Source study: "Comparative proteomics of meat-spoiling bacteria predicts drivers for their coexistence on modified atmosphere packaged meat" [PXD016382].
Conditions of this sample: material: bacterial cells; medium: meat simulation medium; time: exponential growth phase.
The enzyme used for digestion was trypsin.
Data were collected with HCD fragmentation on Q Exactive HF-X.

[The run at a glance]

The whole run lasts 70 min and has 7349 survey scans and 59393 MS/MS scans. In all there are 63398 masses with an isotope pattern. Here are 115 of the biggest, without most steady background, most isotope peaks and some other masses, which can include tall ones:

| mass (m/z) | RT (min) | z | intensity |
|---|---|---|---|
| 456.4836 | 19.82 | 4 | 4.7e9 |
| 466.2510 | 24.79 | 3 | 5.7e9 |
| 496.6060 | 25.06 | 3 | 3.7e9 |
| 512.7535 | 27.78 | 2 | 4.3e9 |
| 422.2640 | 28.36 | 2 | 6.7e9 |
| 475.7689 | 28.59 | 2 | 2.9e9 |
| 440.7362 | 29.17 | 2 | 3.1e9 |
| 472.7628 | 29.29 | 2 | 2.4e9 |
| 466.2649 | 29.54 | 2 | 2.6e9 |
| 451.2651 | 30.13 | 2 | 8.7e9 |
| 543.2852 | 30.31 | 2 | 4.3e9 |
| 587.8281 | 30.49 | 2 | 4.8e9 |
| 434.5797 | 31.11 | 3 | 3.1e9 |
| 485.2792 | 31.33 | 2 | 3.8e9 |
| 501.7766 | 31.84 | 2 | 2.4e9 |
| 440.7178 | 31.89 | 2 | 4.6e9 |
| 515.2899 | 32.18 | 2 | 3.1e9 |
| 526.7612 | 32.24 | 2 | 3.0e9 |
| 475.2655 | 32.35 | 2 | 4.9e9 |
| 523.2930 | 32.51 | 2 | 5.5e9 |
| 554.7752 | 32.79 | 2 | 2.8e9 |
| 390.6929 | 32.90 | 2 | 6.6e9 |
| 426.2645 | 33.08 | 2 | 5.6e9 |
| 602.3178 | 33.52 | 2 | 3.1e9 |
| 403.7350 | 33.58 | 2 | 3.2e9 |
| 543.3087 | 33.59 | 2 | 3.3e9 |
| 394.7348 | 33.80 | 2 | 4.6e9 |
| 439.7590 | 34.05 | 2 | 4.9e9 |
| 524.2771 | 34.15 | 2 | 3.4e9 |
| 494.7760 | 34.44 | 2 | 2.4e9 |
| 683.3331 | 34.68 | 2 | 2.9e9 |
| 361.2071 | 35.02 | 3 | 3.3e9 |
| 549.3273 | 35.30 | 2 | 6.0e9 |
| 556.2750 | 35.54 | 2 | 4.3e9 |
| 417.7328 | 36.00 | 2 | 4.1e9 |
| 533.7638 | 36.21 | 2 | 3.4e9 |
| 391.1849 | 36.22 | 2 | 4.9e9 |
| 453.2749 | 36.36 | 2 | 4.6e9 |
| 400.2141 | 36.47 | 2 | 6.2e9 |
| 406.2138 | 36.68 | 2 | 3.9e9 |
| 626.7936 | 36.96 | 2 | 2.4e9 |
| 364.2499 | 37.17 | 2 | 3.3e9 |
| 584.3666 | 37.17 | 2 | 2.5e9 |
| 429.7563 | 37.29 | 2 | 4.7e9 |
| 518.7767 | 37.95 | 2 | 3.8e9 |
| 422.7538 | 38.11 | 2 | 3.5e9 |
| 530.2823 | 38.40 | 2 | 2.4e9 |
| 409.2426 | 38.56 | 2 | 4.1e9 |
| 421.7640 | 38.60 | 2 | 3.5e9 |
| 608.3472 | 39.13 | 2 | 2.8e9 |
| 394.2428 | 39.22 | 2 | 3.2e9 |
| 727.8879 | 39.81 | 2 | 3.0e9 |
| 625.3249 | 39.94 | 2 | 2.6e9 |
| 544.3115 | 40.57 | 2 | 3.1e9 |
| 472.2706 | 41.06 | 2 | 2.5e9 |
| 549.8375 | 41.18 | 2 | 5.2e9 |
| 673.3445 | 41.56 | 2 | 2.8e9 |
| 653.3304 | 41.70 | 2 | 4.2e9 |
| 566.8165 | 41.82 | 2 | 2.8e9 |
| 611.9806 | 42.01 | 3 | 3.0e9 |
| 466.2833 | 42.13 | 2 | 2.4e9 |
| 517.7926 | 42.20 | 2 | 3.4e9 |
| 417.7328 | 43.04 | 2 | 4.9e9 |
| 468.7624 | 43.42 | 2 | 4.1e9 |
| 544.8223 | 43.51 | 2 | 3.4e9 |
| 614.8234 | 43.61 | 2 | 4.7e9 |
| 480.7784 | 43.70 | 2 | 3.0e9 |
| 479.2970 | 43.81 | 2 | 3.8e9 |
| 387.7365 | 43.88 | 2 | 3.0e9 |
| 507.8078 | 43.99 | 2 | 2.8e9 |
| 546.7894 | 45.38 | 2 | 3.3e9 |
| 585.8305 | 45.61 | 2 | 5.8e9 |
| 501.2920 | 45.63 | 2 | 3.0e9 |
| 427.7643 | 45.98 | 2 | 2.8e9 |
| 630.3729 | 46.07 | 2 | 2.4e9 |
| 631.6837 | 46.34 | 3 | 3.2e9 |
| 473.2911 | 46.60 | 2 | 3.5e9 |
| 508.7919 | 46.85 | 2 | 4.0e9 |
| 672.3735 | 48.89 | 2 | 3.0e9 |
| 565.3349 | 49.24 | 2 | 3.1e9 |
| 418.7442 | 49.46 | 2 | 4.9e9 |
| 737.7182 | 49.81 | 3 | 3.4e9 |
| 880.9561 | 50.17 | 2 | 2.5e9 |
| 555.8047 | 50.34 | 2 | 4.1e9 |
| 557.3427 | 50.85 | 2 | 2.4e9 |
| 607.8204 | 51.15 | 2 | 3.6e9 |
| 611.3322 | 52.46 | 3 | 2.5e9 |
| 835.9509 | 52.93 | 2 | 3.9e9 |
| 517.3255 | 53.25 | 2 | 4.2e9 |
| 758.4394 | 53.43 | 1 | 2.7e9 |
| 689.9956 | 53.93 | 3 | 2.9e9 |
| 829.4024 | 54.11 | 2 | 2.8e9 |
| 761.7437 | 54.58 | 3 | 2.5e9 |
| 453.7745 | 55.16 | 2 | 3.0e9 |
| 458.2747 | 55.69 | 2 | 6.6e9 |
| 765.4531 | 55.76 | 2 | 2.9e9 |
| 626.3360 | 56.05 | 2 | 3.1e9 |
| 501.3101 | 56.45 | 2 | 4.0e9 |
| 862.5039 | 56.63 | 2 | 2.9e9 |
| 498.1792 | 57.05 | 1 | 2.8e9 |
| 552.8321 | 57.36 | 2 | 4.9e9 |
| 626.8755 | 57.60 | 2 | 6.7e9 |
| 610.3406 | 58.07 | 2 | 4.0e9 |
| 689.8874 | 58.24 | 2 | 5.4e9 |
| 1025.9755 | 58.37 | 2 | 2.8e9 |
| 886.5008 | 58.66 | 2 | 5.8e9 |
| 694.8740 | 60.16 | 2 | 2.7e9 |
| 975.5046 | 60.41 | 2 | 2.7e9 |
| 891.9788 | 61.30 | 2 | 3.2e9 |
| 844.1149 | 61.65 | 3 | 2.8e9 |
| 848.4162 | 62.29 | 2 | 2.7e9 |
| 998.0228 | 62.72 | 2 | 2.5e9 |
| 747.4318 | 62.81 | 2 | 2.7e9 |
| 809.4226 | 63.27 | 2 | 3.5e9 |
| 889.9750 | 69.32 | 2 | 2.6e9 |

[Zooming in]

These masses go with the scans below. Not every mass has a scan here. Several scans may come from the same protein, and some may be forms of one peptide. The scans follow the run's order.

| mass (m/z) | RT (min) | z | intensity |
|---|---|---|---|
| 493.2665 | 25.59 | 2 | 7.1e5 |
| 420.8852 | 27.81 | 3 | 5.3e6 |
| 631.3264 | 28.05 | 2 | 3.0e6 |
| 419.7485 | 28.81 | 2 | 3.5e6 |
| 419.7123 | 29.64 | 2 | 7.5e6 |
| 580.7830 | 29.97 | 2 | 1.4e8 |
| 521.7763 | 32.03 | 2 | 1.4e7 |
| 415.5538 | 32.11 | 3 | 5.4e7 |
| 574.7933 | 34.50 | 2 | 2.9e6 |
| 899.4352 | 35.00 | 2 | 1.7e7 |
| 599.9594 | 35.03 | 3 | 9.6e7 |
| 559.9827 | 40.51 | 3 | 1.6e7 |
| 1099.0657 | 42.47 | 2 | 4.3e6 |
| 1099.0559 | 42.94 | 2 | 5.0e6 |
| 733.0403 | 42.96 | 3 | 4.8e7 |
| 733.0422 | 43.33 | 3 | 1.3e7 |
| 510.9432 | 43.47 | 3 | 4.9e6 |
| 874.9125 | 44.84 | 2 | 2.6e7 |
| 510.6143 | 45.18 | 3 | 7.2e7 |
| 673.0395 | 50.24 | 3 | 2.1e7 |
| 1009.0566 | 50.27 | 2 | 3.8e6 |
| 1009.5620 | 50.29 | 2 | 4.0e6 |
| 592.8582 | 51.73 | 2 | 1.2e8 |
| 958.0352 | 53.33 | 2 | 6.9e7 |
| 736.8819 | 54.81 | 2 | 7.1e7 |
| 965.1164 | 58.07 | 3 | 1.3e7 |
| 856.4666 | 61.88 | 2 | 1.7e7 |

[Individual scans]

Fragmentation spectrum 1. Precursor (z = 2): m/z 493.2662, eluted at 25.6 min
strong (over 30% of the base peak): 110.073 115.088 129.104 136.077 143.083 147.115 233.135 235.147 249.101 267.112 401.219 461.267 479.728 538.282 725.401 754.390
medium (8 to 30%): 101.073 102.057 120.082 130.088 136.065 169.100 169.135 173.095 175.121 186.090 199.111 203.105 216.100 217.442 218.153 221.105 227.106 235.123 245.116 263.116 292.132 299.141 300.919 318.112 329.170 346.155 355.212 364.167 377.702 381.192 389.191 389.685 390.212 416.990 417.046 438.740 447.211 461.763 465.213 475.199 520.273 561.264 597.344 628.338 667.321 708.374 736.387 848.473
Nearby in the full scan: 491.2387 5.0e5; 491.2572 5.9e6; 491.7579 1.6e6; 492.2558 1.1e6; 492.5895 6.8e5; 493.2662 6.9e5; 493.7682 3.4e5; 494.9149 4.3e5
Peak identities:
y1: 147.115
y2: 218.153
y3: 355.212
y5: 597.344
y6: 725.401
b3: 389.191
y1-H2O: 129.104
y1-NH3: 130.088
y6-NH3: 708.374
a2: 233.135
precursor-CH4SO^2+: 461.267
imm. Q: 101.073
imm. E: 102.057
imm. H: 110.073
Likeliest peptide: M(+15.99)IQELHAK (confidence 99%)

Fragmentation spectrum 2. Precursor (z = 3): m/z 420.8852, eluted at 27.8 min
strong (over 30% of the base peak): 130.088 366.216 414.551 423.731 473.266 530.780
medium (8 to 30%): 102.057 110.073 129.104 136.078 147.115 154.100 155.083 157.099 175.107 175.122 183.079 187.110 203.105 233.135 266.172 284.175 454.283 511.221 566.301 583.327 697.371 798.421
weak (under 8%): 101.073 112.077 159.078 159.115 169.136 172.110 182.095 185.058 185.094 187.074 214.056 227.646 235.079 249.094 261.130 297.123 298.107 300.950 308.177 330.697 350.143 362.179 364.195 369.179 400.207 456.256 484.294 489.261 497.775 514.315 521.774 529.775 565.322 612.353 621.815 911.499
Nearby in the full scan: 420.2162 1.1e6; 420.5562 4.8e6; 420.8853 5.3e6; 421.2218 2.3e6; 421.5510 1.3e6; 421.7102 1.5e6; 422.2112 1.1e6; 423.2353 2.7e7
Peak identities:
y1: 147.115
y2: 284.175
y4: 454.283
y4^2+: 227.646
y5: 583.327
y6: 697.371
y7: 798.421
y8: 911.499
y8^2+: 456.256
y9^2+: 529.775
b2: 203.105
b3: 350.143
y1-H2O: 129.104
y1-NH3: 130.088
y5-H2O: 565.322
y5-NH3: 566.301
y9-CH4SO^2+: 497.775
b2-H2O: 185.094
int GIH: 308.177
int TM(+15.99)L: 362.179
imm. E: 102.057
imm. H: 110.073
Likeliest peptide: TTM(+15.99)LTNEGIHK (confidence 99%)

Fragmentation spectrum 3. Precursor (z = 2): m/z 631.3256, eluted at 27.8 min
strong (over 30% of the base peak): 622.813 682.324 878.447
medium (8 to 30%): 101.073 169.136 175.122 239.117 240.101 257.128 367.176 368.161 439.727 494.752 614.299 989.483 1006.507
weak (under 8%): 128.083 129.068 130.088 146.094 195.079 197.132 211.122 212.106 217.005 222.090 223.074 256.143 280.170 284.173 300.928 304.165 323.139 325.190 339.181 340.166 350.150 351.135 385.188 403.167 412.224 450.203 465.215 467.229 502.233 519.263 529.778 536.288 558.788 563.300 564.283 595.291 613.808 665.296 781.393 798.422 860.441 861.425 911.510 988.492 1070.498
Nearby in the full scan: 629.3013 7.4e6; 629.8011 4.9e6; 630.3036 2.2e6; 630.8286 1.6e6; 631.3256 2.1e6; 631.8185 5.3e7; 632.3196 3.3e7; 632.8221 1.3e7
Peak identities:
y2: 284.173
y7: 798.422
y8: 911.510
y9^2+: 529.778
y1-NH3: 130.088
y7-NH3: 781.393
Likeliest peptide: TTM(+15.99)LTNEGIHK via the M+1 peak (confidence 50%)

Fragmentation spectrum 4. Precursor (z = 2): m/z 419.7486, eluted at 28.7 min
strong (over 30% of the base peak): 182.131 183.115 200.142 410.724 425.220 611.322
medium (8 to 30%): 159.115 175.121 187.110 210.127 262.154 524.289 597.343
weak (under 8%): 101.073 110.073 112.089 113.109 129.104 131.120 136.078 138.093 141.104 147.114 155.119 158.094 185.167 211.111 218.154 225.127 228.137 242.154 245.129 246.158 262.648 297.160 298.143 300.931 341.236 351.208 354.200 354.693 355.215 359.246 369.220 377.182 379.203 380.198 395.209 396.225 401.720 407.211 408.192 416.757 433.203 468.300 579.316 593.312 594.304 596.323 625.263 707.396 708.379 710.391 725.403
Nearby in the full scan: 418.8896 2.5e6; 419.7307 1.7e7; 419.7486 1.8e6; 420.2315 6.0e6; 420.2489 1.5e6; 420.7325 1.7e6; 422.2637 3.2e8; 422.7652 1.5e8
Relative to scan 1, this peptide measures about 147.04 Da lighter. Shared peaks include scan 1's y1, y2, y3, y5 and y6. Moved by the same mass: that scan's b3 to 242.154 (b2 here).
Peak identities:
y1: 147.114
y2: 218.154
y3: 355.215
y4: 468.300
y5: 597.343
y6: 725.403
b2: 242.154
y1-H2O: 129.104
y2-H2O: 200.142
y6-H2O: 707.396
y6-NH3: 708.379
y6-H2O^2+: 354.200
y6-NH3^2+: 354.693
b2-NH3: 225.127
imm. Q: 101.073
imm. H: 110.073
Likeliest peptide: IQELHAK (confidence 90%)

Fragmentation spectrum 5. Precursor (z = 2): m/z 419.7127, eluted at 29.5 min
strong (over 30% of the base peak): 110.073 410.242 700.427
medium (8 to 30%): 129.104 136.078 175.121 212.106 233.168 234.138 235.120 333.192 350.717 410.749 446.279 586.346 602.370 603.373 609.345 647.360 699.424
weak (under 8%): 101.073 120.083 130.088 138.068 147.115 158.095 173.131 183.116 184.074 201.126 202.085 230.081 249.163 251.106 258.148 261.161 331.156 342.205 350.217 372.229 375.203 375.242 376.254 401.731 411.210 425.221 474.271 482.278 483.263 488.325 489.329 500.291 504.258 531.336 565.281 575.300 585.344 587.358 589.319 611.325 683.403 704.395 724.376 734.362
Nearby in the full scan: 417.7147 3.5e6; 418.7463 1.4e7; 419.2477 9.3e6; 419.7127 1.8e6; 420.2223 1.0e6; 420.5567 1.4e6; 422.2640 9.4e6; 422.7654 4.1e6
Peak identities:
y1: 175.121
y3: 333.192
y4: 446.279
y5: 609.345
y6: 724.376
b2: 230.081
y1-NH3: 158.095
a2: 202.085
imm. Y: 136.078
Likeliest peptide: NDYLSAR (confidence 55%) or NDYISAR (confidence 35%)
The I/L forms fit the peaks equally well.
Probable co-eluting peptide: HPNISIR, charge 2, m/z 418.75; its peaks: y3 375.242, y4 488.325, y5 602.370, y6 699.424

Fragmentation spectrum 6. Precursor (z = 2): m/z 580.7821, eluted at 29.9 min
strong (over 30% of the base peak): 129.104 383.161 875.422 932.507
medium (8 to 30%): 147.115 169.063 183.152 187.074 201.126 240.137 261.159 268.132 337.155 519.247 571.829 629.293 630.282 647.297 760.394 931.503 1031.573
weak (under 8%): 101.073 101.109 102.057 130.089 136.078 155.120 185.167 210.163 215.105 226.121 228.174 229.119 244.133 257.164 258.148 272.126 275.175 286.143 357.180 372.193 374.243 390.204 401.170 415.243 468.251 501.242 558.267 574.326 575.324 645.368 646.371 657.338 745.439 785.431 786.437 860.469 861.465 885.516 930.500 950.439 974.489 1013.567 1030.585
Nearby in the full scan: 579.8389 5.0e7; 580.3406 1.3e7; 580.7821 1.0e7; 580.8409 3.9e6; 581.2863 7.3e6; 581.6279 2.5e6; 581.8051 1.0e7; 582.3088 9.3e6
Peak identities:
y1: 147.115
y2: 261.159
y3: 390.204
y4: 519.247
y6: 760.394
y7: 875.422
y8: 974.489
b2: 187.074
b3: 286.143
b4: 401.170
y1-H2O: 129.104
y1-NH3: 130.089
y2-NH3: 244.133
y3-H2O: 372.193
y4-H2O: 501.242
y5-H2O: 629.293
y5-NH3: 630.282
b2-H2O: 169.063
b3-H2O: 268.132
b4-H2O: 383.161
a1: 102.057
a3: 258.148
int DI-CO: 201.126
int VD: 215.105
int DI: 229.119
int GVD: 272.126
int DIQ: 357.180
imm. Q: 101.073
imm. K: 101.109
Likeliest peptide: EGVDIQEENK (confidence 99%)
Probable co-eluting peptide: KVADVAAEVQK, charge 2, m/z 579.34; its peaks: b2 228.174, y2 275.175, y3 374.243, y5 574.326, y6 645.368, y9 930.500

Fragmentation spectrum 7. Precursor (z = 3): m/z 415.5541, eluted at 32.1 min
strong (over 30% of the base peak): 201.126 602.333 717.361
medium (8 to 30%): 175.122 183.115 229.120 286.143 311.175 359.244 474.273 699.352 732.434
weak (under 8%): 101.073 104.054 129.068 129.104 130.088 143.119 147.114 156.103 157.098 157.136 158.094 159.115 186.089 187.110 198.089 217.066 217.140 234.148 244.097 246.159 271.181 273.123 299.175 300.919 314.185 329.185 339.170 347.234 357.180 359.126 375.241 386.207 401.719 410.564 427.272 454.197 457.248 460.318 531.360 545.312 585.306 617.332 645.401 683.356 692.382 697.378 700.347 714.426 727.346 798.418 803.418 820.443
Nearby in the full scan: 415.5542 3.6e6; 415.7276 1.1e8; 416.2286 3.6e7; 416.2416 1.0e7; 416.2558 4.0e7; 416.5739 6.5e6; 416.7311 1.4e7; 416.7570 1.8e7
Peak identities:
y1: 147.114
y7: 798.418
y1-NH3: 130.088
imm. M: 104.054
Likeliest peptide: TTMLTNEGIHK (confidence 60%)

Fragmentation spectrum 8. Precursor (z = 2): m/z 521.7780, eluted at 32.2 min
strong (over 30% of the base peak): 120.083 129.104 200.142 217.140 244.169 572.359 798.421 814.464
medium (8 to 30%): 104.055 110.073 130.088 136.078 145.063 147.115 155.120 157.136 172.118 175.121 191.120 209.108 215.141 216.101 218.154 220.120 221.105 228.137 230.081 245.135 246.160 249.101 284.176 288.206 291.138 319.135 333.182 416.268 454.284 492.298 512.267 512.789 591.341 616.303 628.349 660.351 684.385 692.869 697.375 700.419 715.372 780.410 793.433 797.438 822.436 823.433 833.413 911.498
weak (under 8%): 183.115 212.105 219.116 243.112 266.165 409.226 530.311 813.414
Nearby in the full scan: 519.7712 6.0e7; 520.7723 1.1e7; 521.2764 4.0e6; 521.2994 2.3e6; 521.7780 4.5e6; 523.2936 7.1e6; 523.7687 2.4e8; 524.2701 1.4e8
Compared with scan 2, the neutral mass is about 218.09 Da lighter. The peaks in common include scan 2's y1, y2, y4, y6, y7 and y8.
Peak identities:
y1: 147.115
y2: 284.176
y4: 454.284
y6: 697.375
y7: 798.421
y8: 911.498
b2: 245.135
y1-H2O: 129.104
y1-NH3: 130.088
y2-H2O: 266.165
y7-H2O: 780.410
a2: 217.140
imm. M: 104.055
imm. H: 110.073
Likeliest peptide: MLTNEGIHK (confidence 99%)

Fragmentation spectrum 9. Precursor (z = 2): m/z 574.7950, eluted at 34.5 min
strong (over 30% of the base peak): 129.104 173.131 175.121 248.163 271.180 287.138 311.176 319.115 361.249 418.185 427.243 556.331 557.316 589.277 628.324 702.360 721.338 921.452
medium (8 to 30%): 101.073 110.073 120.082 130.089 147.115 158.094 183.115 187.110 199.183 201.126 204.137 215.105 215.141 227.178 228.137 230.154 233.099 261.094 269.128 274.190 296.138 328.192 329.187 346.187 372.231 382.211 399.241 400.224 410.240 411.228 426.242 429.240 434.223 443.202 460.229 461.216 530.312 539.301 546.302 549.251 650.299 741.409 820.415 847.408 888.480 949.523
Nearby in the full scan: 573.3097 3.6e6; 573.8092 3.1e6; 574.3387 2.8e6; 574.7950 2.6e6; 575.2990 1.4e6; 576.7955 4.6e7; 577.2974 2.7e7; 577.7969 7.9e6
Peak identities:
y1: 175.121
y4: 434.223
y5: 549.251
y6: 650.299
y7: 721.338
y8: 820.415
y9: 921.452
b3: 228.137
b4: 329.187
y1-NH3: 158.094
b4-H2O: 311.176
b5-H2O: 410.240
a2: 101.073
Likeliest peptide: GAVTVATN(+0.98)MAGR (confidence 98%)

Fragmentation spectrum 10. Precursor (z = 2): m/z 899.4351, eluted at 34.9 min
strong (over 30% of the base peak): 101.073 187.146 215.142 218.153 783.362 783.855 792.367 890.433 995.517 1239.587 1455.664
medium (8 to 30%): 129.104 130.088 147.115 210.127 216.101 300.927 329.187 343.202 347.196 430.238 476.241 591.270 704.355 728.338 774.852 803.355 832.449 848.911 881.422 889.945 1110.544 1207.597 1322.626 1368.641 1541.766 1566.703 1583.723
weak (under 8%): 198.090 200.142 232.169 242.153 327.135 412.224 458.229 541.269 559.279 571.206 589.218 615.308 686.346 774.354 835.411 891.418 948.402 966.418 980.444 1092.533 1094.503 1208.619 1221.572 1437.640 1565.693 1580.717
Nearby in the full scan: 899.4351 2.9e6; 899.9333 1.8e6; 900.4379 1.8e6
Peak identities:
y1: 147.115
y2: 218.153
y3: 347.196
y4: 476.241
y5: 591.270
y6: 704.355
y7: 832.449
y8: 995.517
y9: 1110.544
y10: 1239.587
y11: 1368.641
y12: 1455.664
y12^2+: 728.338
y13: 1583.723
y13^2+: 792.367
y14^2+: 848.911
b2: 215.142
b3: 343.202
b4: 430.238
b5: 559.279
b7: 803.355
b8: 966.418
b9: 1094.503
b10: 1207.597
b11: 1322.626
b13: 1580.717
y1-H2O: 129.104
y1-NH3: 130.088
y2-H2O: 200.142
y3-H2O: 329.187
y4-H2O: 458.229
y6-H2O: 686.346
y9-H2O: 1092.533
y10-H2O: 1221.572
y13-NH3: 1566.703
y13-H2O^2+: 783.362
y13-NH3^2+: 783.855
b4-H2O: 412.224
b5-H2O: 541.269
b8-H2O: 948.402
a2: 187.146
precursor-H2O^2+: 890.433
int QS-H2O: 198.090
int QS: 216.101
int LQ: 242.153
imm. Q: 101.073
Likeliest peptide: TLQSEEDYKIDEEAK (confidence 99%)

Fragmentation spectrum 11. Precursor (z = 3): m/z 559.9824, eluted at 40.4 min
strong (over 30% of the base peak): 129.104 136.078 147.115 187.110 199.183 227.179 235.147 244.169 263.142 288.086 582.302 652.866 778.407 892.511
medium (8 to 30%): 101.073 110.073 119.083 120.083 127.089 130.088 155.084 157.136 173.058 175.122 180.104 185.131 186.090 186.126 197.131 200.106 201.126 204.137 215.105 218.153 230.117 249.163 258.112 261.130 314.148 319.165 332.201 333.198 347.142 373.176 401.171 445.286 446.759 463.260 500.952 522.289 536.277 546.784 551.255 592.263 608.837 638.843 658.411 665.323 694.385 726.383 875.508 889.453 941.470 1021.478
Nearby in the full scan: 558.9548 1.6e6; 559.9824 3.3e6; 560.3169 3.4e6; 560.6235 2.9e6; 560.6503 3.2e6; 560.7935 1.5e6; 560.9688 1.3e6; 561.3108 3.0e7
Peak identities:
y1: 147.115
y2: 218.153
y3: 332.201
y4: 445.286
y8: 892.511
y8^2+: 446.759
y12^2+: 652.866
y13^2+: 726.383
y14^3+: 522.289
b2: 227.179
y1-H2O: 129.104
y1-NH3: 130.088
y2-NH3: 201.126
y11-NH3^2+: 608.837
y13-CH4SO^2+: 694.385
a2: 199.183
int AQN: 314.148
int M(+15.99)AQ: 347.142
imm. Q: 101.073
imm. H: 110.073
Likeliest peptide: ILM(+15.99)AQNVPHNVLNAK (confidence 90%)

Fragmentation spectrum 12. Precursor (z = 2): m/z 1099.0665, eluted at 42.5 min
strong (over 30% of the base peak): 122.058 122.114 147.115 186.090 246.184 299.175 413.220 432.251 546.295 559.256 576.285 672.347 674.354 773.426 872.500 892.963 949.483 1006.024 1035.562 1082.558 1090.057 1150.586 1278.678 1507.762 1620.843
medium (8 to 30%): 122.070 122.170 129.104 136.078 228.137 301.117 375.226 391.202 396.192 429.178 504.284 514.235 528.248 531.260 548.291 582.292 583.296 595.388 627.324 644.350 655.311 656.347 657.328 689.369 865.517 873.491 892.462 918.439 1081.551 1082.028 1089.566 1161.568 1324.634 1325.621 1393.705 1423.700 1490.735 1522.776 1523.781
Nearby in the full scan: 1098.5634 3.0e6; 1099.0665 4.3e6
Peak identities:
y1: 147.115
y2: 246.184
y3: 375.226
y4: 432.251
y5: 546.295
y6: 674.354
y7: 773.426
y8: 872.500
y9: 1035.562
y10: 1150.586
y11: 1278.678
y12: 1393.705
y13: 1507.762
y14: 1620.843
y15^2+: 892.462
y16^2+: 949.483
y17^2+: 1006.024
b2: 186.090
b3: 299.175
b4: 413.220
b5: 576.285
b6: 689.369
b8: 918.439
b10: 1161.568
b11: 1324.634
b12: 1423.700
b13: 1522.776
y1-H2O: 129.104
y6-H2O: 656.347
y6-NH3: 657.328
y13-NH3: 1490.735
b4-NH3: 396.192
b5-NH3: 559.256
b6-NH3: 672.347
a5: 548.291
precursor-H2O^2+: 1089.566
precursor-NH3^2+: 1090.057
int NL: 228.137
int NGE: 301.117
int LNY: 391.202
int QNGE: 429.178
int LNYI: 504.284
imm. Y: 136.078
y15^2+ M+1: 892.963
b13 M+1: 1523.781
Likeliest peptide: ANLNYINDKDYVVQNGEVK via the M+1 peak (confidence 99%)

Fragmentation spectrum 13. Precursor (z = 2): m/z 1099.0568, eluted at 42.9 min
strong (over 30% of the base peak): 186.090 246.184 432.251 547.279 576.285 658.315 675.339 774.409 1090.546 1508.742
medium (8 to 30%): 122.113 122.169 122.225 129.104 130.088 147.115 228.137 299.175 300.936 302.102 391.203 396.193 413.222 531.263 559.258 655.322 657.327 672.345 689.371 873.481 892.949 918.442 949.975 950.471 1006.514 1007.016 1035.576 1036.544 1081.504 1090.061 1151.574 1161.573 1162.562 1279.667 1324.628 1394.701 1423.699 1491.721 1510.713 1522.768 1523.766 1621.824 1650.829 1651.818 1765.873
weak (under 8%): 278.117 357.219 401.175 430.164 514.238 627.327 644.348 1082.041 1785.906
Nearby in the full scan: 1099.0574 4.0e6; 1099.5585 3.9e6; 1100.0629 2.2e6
Peak identities:
y1: 147.115
y2: 246.184
y4: 432.251
y5: 547.279
y6: 675.339
y7: 774.409
y8: 873.481
y9: 1036.544
y10: 1151.574
y11: 1279.667
y12: 1394.701
y13: 1508.742
y14: 1621.824
y15^2+: 892.949
y16^2+: 949.975
y17^2+: 1006.514
b2: 186.090
b3: 299.175
b4: 413.222
b5: 576.285
b6: 689.371
b8: 918.442
b10: 1161.573
b11: 1324.628
b12: 1423.699
b13: 1522.768
b14: 1650.829
b15: 1765.873
y1-H2O: 129.104
y1-NH3: 130.088
y3-H2O: 357.219
y6-H2O: 657.327
y6-NH3: 658.315
y13-NH3: 1491.721
b4-NH3: 396.193
b5-NH3: 559.258
b6-NH3: 672.345
precursor-H2O^2+: 1090.061
precursor-NH3^2+: 1090.546
int NL: 228.137
int NY: 278.117
int N(+0.98)GE: 302.102
int LNY: 391.203
int N(+0.98)GEV: 401.175
int QN(+0.98)GE: 430.164
y16^2+ M+1: 950.471
y17^2+ M+1: 1007.016
b13 M+1: 1523.766
Likeliest peptide: ANLNYINDKDYVVQN(+0.98)GEVK (confidence 99%)

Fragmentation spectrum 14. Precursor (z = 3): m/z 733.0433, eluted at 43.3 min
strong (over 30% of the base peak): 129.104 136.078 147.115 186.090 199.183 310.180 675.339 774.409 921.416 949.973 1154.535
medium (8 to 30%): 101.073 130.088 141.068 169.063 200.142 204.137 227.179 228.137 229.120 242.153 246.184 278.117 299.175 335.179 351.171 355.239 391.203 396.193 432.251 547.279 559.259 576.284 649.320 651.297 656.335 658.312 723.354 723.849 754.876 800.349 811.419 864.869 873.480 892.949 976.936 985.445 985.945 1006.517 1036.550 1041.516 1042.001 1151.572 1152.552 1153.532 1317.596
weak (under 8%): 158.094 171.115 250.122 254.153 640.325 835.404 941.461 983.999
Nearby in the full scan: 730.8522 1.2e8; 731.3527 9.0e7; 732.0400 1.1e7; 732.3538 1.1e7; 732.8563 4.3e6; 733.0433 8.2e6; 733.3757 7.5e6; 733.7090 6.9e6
The same neutral mass as scan 13, in a different charge state and at about the same time. The peaks in common include that scan's y6, y7, y8, y9, y10, y15^2+, y16^2+ and y17^2+.
Peak identities:
y1: 147.115
y2: 246.184
y4: 432.251
y5: 547.279
y6: 675.339
y7: 774.409
y8: 873.480
y9: 1036.550
y10: 1151.572
y13^2+: 754.876
y14^2+: 811.419
y15^2+: 892.949
y16^2+: 949.973
y17^2+: 1006.517
b2: 186.090
b3: 299.175
b5: 576.284
y1-H2O: 129.104
y1-NH3: 130.088
y6-NH3: 658.312
y16-NH3^2+: 941.461
b2-NH3: 169.063
b4-NH3: 396.193
b5-NH3: 559.259
a2: 158.094
int NL-CO: 200.142
int NL: 228.137
int EV: 229.120
int NY-CO: 250.122
int NY: 278.117
int LNY: 391.203
imm. Q: 101.073
imm. Y: 136.078
Likeliest peptide: ANLNYINDKDYVVQN(+0.98)GEVK (confidence 99%)

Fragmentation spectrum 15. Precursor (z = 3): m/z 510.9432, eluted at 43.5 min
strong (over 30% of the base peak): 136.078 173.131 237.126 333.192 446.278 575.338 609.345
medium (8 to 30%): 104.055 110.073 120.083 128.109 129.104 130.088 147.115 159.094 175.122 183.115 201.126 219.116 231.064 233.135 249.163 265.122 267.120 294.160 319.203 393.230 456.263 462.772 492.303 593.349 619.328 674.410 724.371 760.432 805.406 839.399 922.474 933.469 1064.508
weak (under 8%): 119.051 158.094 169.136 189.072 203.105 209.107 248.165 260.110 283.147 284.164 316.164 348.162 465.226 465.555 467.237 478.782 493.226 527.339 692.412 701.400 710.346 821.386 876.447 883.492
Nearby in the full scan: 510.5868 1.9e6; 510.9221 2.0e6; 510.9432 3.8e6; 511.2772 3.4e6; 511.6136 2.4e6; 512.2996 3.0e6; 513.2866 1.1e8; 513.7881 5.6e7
Peak identities:
y1: 175.122
y3: 333.192
y4: 446.278
y5: 609.345
y6: 724.371
y7: 839.399
y11^2+: 619.328
b3: 294.160
b4: 393.230
b5: 492.303
b6: 593.349
b7: 692.412
b9: 922.474
y1-NH3: 158.094
y3-NH3: 316.164
y7-H2O: 821.386
b6-H2O: 575.338
b7-H2O: 674.410
a2: 129.104
int VT-CO: 173.131
int VT-H2O: 183.115
int VT: 201.126
int N(+0.98)D: 231.064
imm. H: 110.073
imm. Y: 136.078
Likeliest peptide: GVHVVTVN(+0.98)DYLSAR (confidence 99%)

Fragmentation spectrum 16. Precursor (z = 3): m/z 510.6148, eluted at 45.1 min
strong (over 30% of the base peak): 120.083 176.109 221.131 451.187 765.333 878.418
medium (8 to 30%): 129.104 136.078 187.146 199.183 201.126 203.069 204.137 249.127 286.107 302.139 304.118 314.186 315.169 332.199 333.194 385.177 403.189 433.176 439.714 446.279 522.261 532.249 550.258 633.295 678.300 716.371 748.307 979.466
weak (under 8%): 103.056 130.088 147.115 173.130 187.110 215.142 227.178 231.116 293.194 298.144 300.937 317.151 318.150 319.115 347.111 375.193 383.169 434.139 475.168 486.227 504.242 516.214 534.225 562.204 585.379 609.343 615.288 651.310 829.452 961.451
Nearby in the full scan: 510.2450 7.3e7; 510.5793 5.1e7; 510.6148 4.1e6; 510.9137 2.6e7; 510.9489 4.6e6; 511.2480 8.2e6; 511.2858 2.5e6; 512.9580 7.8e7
Compared with scan 15, this peptide measures about 0.99 Da lighter. Recurring here: that scan's y3, y4 and y5.
Peak identities:
y3: 333.194
y4: 446.279
y5: 609.343
a2: 129.104
imm. Y: 136.078
Likeliest peptide: GVHVVTVNDYLSAR (confidence 60%)

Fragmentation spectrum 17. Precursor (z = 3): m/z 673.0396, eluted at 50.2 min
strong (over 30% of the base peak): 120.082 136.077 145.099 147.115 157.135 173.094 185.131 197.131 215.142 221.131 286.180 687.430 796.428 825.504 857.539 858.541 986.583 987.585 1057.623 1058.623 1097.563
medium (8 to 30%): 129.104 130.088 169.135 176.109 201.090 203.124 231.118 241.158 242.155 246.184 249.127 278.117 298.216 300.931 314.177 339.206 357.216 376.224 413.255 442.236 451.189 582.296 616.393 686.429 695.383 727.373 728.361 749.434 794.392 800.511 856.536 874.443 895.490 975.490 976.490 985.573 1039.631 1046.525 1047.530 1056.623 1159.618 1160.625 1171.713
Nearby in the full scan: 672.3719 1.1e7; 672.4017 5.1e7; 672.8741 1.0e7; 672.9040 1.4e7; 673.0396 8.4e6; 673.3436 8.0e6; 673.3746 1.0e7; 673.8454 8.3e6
Peak identities:
y1: 147.115
y7: 825.504
y7^2+: 413.255
y9: 1039.631
y13^2+: 749.434
y1-H2O: 129.104
y1-NH3: 130.088
a2: 215.142
imm. Y: 136.077
Likeliest peptide: EIYNMEVVTIPTNRPIK (confidence 90%)
Probable co-eluting peptide: IALATFSTYTQK, charge 2, m/z 672.37; its peaks: b2 185.131, b3 298.216, y3 376.224, y6 727.373, y7 874.443, y8 975.490, y9 1046.525, y10 1159.618

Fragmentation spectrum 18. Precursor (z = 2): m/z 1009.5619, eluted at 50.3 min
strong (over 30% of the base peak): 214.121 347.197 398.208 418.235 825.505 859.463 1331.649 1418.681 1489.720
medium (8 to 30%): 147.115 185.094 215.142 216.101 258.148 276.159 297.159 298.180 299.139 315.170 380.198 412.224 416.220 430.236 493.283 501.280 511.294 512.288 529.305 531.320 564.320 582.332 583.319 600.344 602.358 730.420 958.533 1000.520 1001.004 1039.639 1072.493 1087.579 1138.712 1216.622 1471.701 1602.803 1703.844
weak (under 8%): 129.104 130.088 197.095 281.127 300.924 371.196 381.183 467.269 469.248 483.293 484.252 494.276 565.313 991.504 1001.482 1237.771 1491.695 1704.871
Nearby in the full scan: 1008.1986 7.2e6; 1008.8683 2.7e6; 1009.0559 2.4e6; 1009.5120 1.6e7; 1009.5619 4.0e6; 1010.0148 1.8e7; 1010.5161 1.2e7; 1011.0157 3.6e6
Peak identities:
y1: 147.115
y7: 825.505
y9: 1039.639
y10: 1138.712
y11: 1237.771
y1-H2O: 129.104
y1-NH3: 130.088
a2: 215.142
Likeliest peptide: EIYNMEVVTIPTNRPIK via the M+1 peak (confidence 75%)

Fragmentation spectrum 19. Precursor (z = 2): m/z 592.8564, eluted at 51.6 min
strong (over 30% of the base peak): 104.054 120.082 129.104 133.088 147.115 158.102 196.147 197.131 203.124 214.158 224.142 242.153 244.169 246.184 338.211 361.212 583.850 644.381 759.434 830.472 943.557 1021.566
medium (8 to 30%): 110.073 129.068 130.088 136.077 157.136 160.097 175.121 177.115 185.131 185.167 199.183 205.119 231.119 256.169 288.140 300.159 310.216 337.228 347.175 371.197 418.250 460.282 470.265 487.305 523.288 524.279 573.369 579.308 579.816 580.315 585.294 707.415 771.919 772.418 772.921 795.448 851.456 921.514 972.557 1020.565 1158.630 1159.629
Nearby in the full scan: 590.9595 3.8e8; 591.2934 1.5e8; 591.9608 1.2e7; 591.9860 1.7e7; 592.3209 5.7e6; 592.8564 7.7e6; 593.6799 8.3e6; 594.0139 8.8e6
Peak identities:
y1: 147.115
y2: 246.184
y3: 361.212
y4: 460.282
y5: 573.369
y7: 759.434
y8: 830.472
y9: 943.557
b2: 242.153
y1-H2O: 129.104
y1-NH3: 130.088
b2-H2O: 224.142
b3-H2O: 337.228
b3-NH3: 338.211
b5-NH3: 524.279
b7-H2O: 707.415
b9-H2O: 921.514
b10-NH3: 1021.566
a2: 214.158
precursor-H2O^2+: 583.850
int IA-CO: 157.136
int IA: 185.131
int IAD: 300.159
int IADA: 371.197
Likeliest peptide: QIIADALVDVK (confidence 99%)

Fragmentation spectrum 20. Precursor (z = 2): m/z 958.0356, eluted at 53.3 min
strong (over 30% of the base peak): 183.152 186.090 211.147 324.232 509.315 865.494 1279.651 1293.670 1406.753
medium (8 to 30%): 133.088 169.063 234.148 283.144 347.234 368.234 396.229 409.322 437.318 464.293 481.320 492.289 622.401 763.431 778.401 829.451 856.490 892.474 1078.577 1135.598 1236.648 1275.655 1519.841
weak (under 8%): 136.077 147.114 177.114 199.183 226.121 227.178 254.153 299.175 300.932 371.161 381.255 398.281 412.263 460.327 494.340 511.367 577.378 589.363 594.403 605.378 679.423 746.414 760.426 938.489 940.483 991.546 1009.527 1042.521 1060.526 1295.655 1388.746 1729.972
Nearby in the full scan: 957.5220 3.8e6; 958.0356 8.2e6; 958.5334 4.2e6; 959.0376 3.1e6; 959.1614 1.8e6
Peak identities:
y1: 147.114
y2: 234.148
y3: 347.234
y5: 589.363
y7: 763.431
y8: 892.474
y9: 991.546
y10: 1078.577
y11: 1135.598
y12: 1236.648
y13: 1293.670
y14: 1406.753
y15: 1519.841
y15^2+: 760.426
y17: 1729.972
y17^2+: 865.494
b2: 186.090
b3: 283.144
b4: 396.229
b5: 509.315
b6: 622.401
b7: 679.423
y13-H2O: 1275.655
y14-H2O: 1388.746
y17-H2O^2+: 856.490
b2-NH3: 169.063
b5-NH3: 492.289
b6-NH3: 605.378
a4: 368.234
a5: 481.320
a6: 594.403
int PI-CO: 183.152
int IL-CO: 199.183
int PI: 211.147
int QP: 226.121
int IL: 227.178
int PIL: 324.232
int PILI: 437.318
int PILIG: 494.340
Likeliest peptide: GQPILIGTGSVESSELLSK (confidence 99%)

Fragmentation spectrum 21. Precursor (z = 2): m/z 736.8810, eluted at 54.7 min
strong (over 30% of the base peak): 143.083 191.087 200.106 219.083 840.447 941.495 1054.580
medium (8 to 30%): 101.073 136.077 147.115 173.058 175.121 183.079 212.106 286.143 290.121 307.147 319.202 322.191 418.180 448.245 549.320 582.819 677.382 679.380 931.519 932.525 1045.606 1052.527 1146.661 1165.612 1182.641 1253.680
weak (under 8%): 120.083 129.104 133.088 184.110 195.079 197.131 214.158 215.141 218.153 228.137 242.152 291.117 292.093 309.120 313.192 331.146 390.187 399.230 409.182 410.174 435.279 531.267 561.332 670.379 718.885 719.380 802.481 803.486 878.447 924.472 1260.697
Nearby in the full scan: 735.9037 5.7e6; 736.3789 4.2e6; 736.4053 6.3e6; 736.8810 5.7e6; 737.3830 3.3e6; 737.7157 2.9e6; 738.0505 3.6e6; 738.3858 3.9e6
Peak identities:
y1: 175.121
y2: 322.191
y3: 435.279
y4: 549.320
y5: 677.382
y6: 840.447
y7: 941.495
y8: 1054.580
y9: 1182.641
y10: 1253.680
b2: 219.083
b3: 290.121
b4: 418.180
b5: 531.267
y7-NH3: 924.472
y9-NH3: 1165.612
y9-H2O^2+: 582.819
a2: 191.087
a4: 390.187
int IT-H2O: 197.131
int AQ: 200.106
int QI-CO: 214.158
int IT: 215.141
int NL: 228.137
int QI: 242.152
int AQI: 313.192
int MAQ: 331.146
imm. Q: 101.073
imm. F: 120.083
imm. Y: 136.077
Likeliest peptide: SMAQITYQNLFR via the M+1 peak (confidence 99%)

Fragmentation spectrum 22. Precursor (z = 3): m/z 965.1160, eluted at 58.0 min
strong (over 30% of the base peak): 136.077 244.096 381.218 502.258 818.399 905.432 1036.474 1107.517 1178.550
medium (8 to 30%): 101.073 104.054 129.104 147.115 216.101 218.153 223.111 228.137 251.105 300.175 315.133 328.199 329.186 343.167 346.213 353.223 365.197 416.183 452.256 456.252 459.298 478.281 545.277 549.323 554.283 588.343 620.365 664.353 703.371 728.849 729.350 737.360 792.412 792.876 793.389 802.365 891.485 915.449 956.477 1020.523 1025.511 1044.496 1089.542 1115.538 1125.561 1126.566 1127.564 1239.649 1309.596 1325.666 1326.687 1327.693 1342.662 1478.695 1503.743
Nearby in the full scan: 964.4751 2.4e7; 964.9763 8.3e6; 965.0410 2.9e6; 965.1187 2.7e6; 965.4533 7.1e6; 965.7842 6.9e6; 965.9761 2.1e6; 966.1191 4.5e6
Peak identities:
y1: 147.115
y2: 218.153
y3: 346.213
y4: 459.298
y5: 588.343
y6: 703.371
y7: 818.399
y8: 905.432
y9: 1036.474
y10: 1107.517
y11: 1178.550
y12: 1309.596
b2: 228.137
b3: 365.197
b4: 478.281
b5: 549.323
b6: 664.353
b7: 792.412
b8: 891.485
b9: 1020.523
b10^2+: 554.283
b13^2+: 728.849
b14^2+: 792.876
y1-H2O: 129.104
y3-H2O: 328.199
y3-NH3: 329.186
b10-H2O: 1089.542
b10-H2O^2+: 545.277
int DQ-CO: 216.101
int SY-CO: 223.111
int DQ: 244.096
int SY: 251.105
int ADQ: 315.133
int DQV: 343.167
imm. Q: 101.073
imm. M: 104.054
imm. Y: 136.077
b13^2+ M+1: 729.350
Likeliest peptide: LNHIADQVESYADQMAAMSDDELQAK (confidence 99%)

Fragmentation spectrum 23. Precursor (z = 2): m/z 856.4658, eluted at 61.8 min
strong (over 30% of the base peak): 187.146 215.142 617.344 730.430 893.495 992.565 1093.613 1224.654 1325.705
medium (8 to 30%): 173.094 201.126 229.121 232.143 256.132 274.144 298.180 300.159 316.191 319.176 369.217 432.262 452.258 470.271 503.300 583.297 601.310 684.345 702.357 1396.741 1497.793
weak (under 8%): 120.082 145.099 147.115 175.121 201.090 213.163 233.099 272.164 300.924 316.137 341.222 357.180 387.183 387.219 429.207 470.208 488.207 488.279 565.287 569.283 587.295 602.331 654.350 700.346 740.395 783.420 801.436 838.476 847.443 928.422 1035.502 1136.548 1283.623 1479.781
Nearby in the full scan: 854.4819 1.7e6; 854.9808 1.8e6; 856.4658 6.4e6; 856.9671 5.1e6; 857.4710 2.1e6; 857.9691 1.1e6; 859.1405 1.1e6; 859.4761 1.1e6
Peak identities:
y1: 175.121
y2: 232.143
y3: 319.176
y4: 432.262
y5: 503.300
y6: 617.344
y7: 730.430
y8: 893.495
y9: 992.565
y10: 1093.613
y11: 1224.654
y12: 1325.705
y13: 1396.741
y14: 1497.793
b2: 215.142
b3: 316.191
b5: 488.279
y12-H2O^2+: 654.350
y14-H2O: 1479.781
y14-H2O^2+: 740.395
b3-H2O: 298.180
b4-H2O: 369.217
b5-H2O: 470.271
b6-H2O: 601.310
b7-H2O: 702.357
a2: 187.146
int TA-CO: 145.099
int TA: 173.094
int TV: 201.126
int TM: 233.099
int TAT-H2O: 256.132
int ALS: 272.164
int TAT: 274.144
Likeliest peptide: TLTATMTVYLNALSGR (confidence 99%)

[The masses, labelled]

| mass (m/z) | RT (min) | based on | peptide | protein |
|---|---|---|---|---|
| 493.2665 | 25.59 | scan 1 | M(+15.99)IQELHAK | secA |
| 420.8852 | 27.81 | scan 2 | TTM(+15.99)LTNEGIHK | secA |
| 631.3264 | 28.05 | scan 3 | TTM(+15.99)LTNEGIHK via the M+1 peak (uncertain) | secA, if the peptide is right |
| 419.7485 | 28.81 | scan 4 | IQELHAK | secA |
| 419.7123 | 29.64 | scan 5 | NDYLSAR (I or L uncertain) | secA |
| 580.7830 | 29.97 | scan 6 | EGVDIQEENK | secA |
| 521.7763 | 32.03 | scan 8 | MLTNEGIHK | secA |
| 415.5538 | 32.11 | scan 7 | TTMLTNEGIHK (uncertain) | secA, if the peptide is right |
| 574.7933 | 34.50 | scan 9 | GAVTVATN(+0.98)MAGR | secA |
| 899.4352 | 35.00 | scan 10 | TLQSEEDYKIDEEAK | secA |
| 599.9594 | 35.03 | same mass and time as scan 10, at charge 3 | TLQSEEDYKIDEEAK | secA |
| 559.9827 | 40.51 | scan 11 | ILM(+15.99)AQNVPHNVLNAK | secA |
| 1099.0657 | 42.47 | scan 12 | ANLNYINDKDYVVQNGEVK via the M+1 peak | secA |
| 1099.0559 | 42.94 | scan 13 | ANLNYINDKDYVVQN(+0.98)GEVK | secA |
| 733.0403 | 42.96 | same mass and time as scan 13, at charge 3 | ANLNYINDKDYVVQN(+0.98)GEVK | secA |
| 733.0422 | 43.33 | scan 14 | ANLNYINDKDYVVQN(+0.98)GEVK | secA |
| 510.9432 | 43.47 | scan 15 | GVHVVTVN(+0.98)DYLSAR | secA |
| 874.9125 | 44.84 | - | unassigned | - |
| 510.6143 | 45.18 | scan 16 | GVHVVTVNDYLSAR (uncertain) | secA, if the peptide is right |
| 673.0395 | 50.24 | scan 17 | EIYNMEVVTIPTNRPIK | secA |
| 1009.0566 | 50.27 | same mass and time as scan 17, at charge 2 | EIYNMEVVTIPTNRPIK | secA |
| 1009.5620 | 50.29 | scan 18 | EIYNMEVVTIPTNRPIK via the M+1 peak (uncertain) | secA, if the peptide is right |
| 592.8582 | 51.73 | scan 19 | QIIADALVDVK | secA |
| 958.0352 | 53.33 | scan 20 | GQPILIGTGSVESSELLSK | secA |
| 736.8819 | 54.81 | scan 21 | SMAQITYQNLFR via the M+1 peak | secA |
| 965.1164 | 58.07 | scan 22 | LNHIADQVESYADQMAAMSDDELQAK | secA |
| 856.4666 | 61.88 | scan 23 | TLTATMTVYLNALSGR | secA |

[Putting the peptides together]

- Scans 1, 2, 4, 5, 6, 8, 9, 10, 11, 12, 13, 14, 15, 17, 19, 20, 21, 22 and 23: 17 peptides of Protein translocase subunit SecA (secA, A0A9Q3SWW6). These scans cover residues 19-44, 50-60, 122-151, 259-284, 312-330, 357-378, 399-415, 437-478 and 494-505 of its 804 residues. Scans 3, 7, 16 and 18 may belong here too.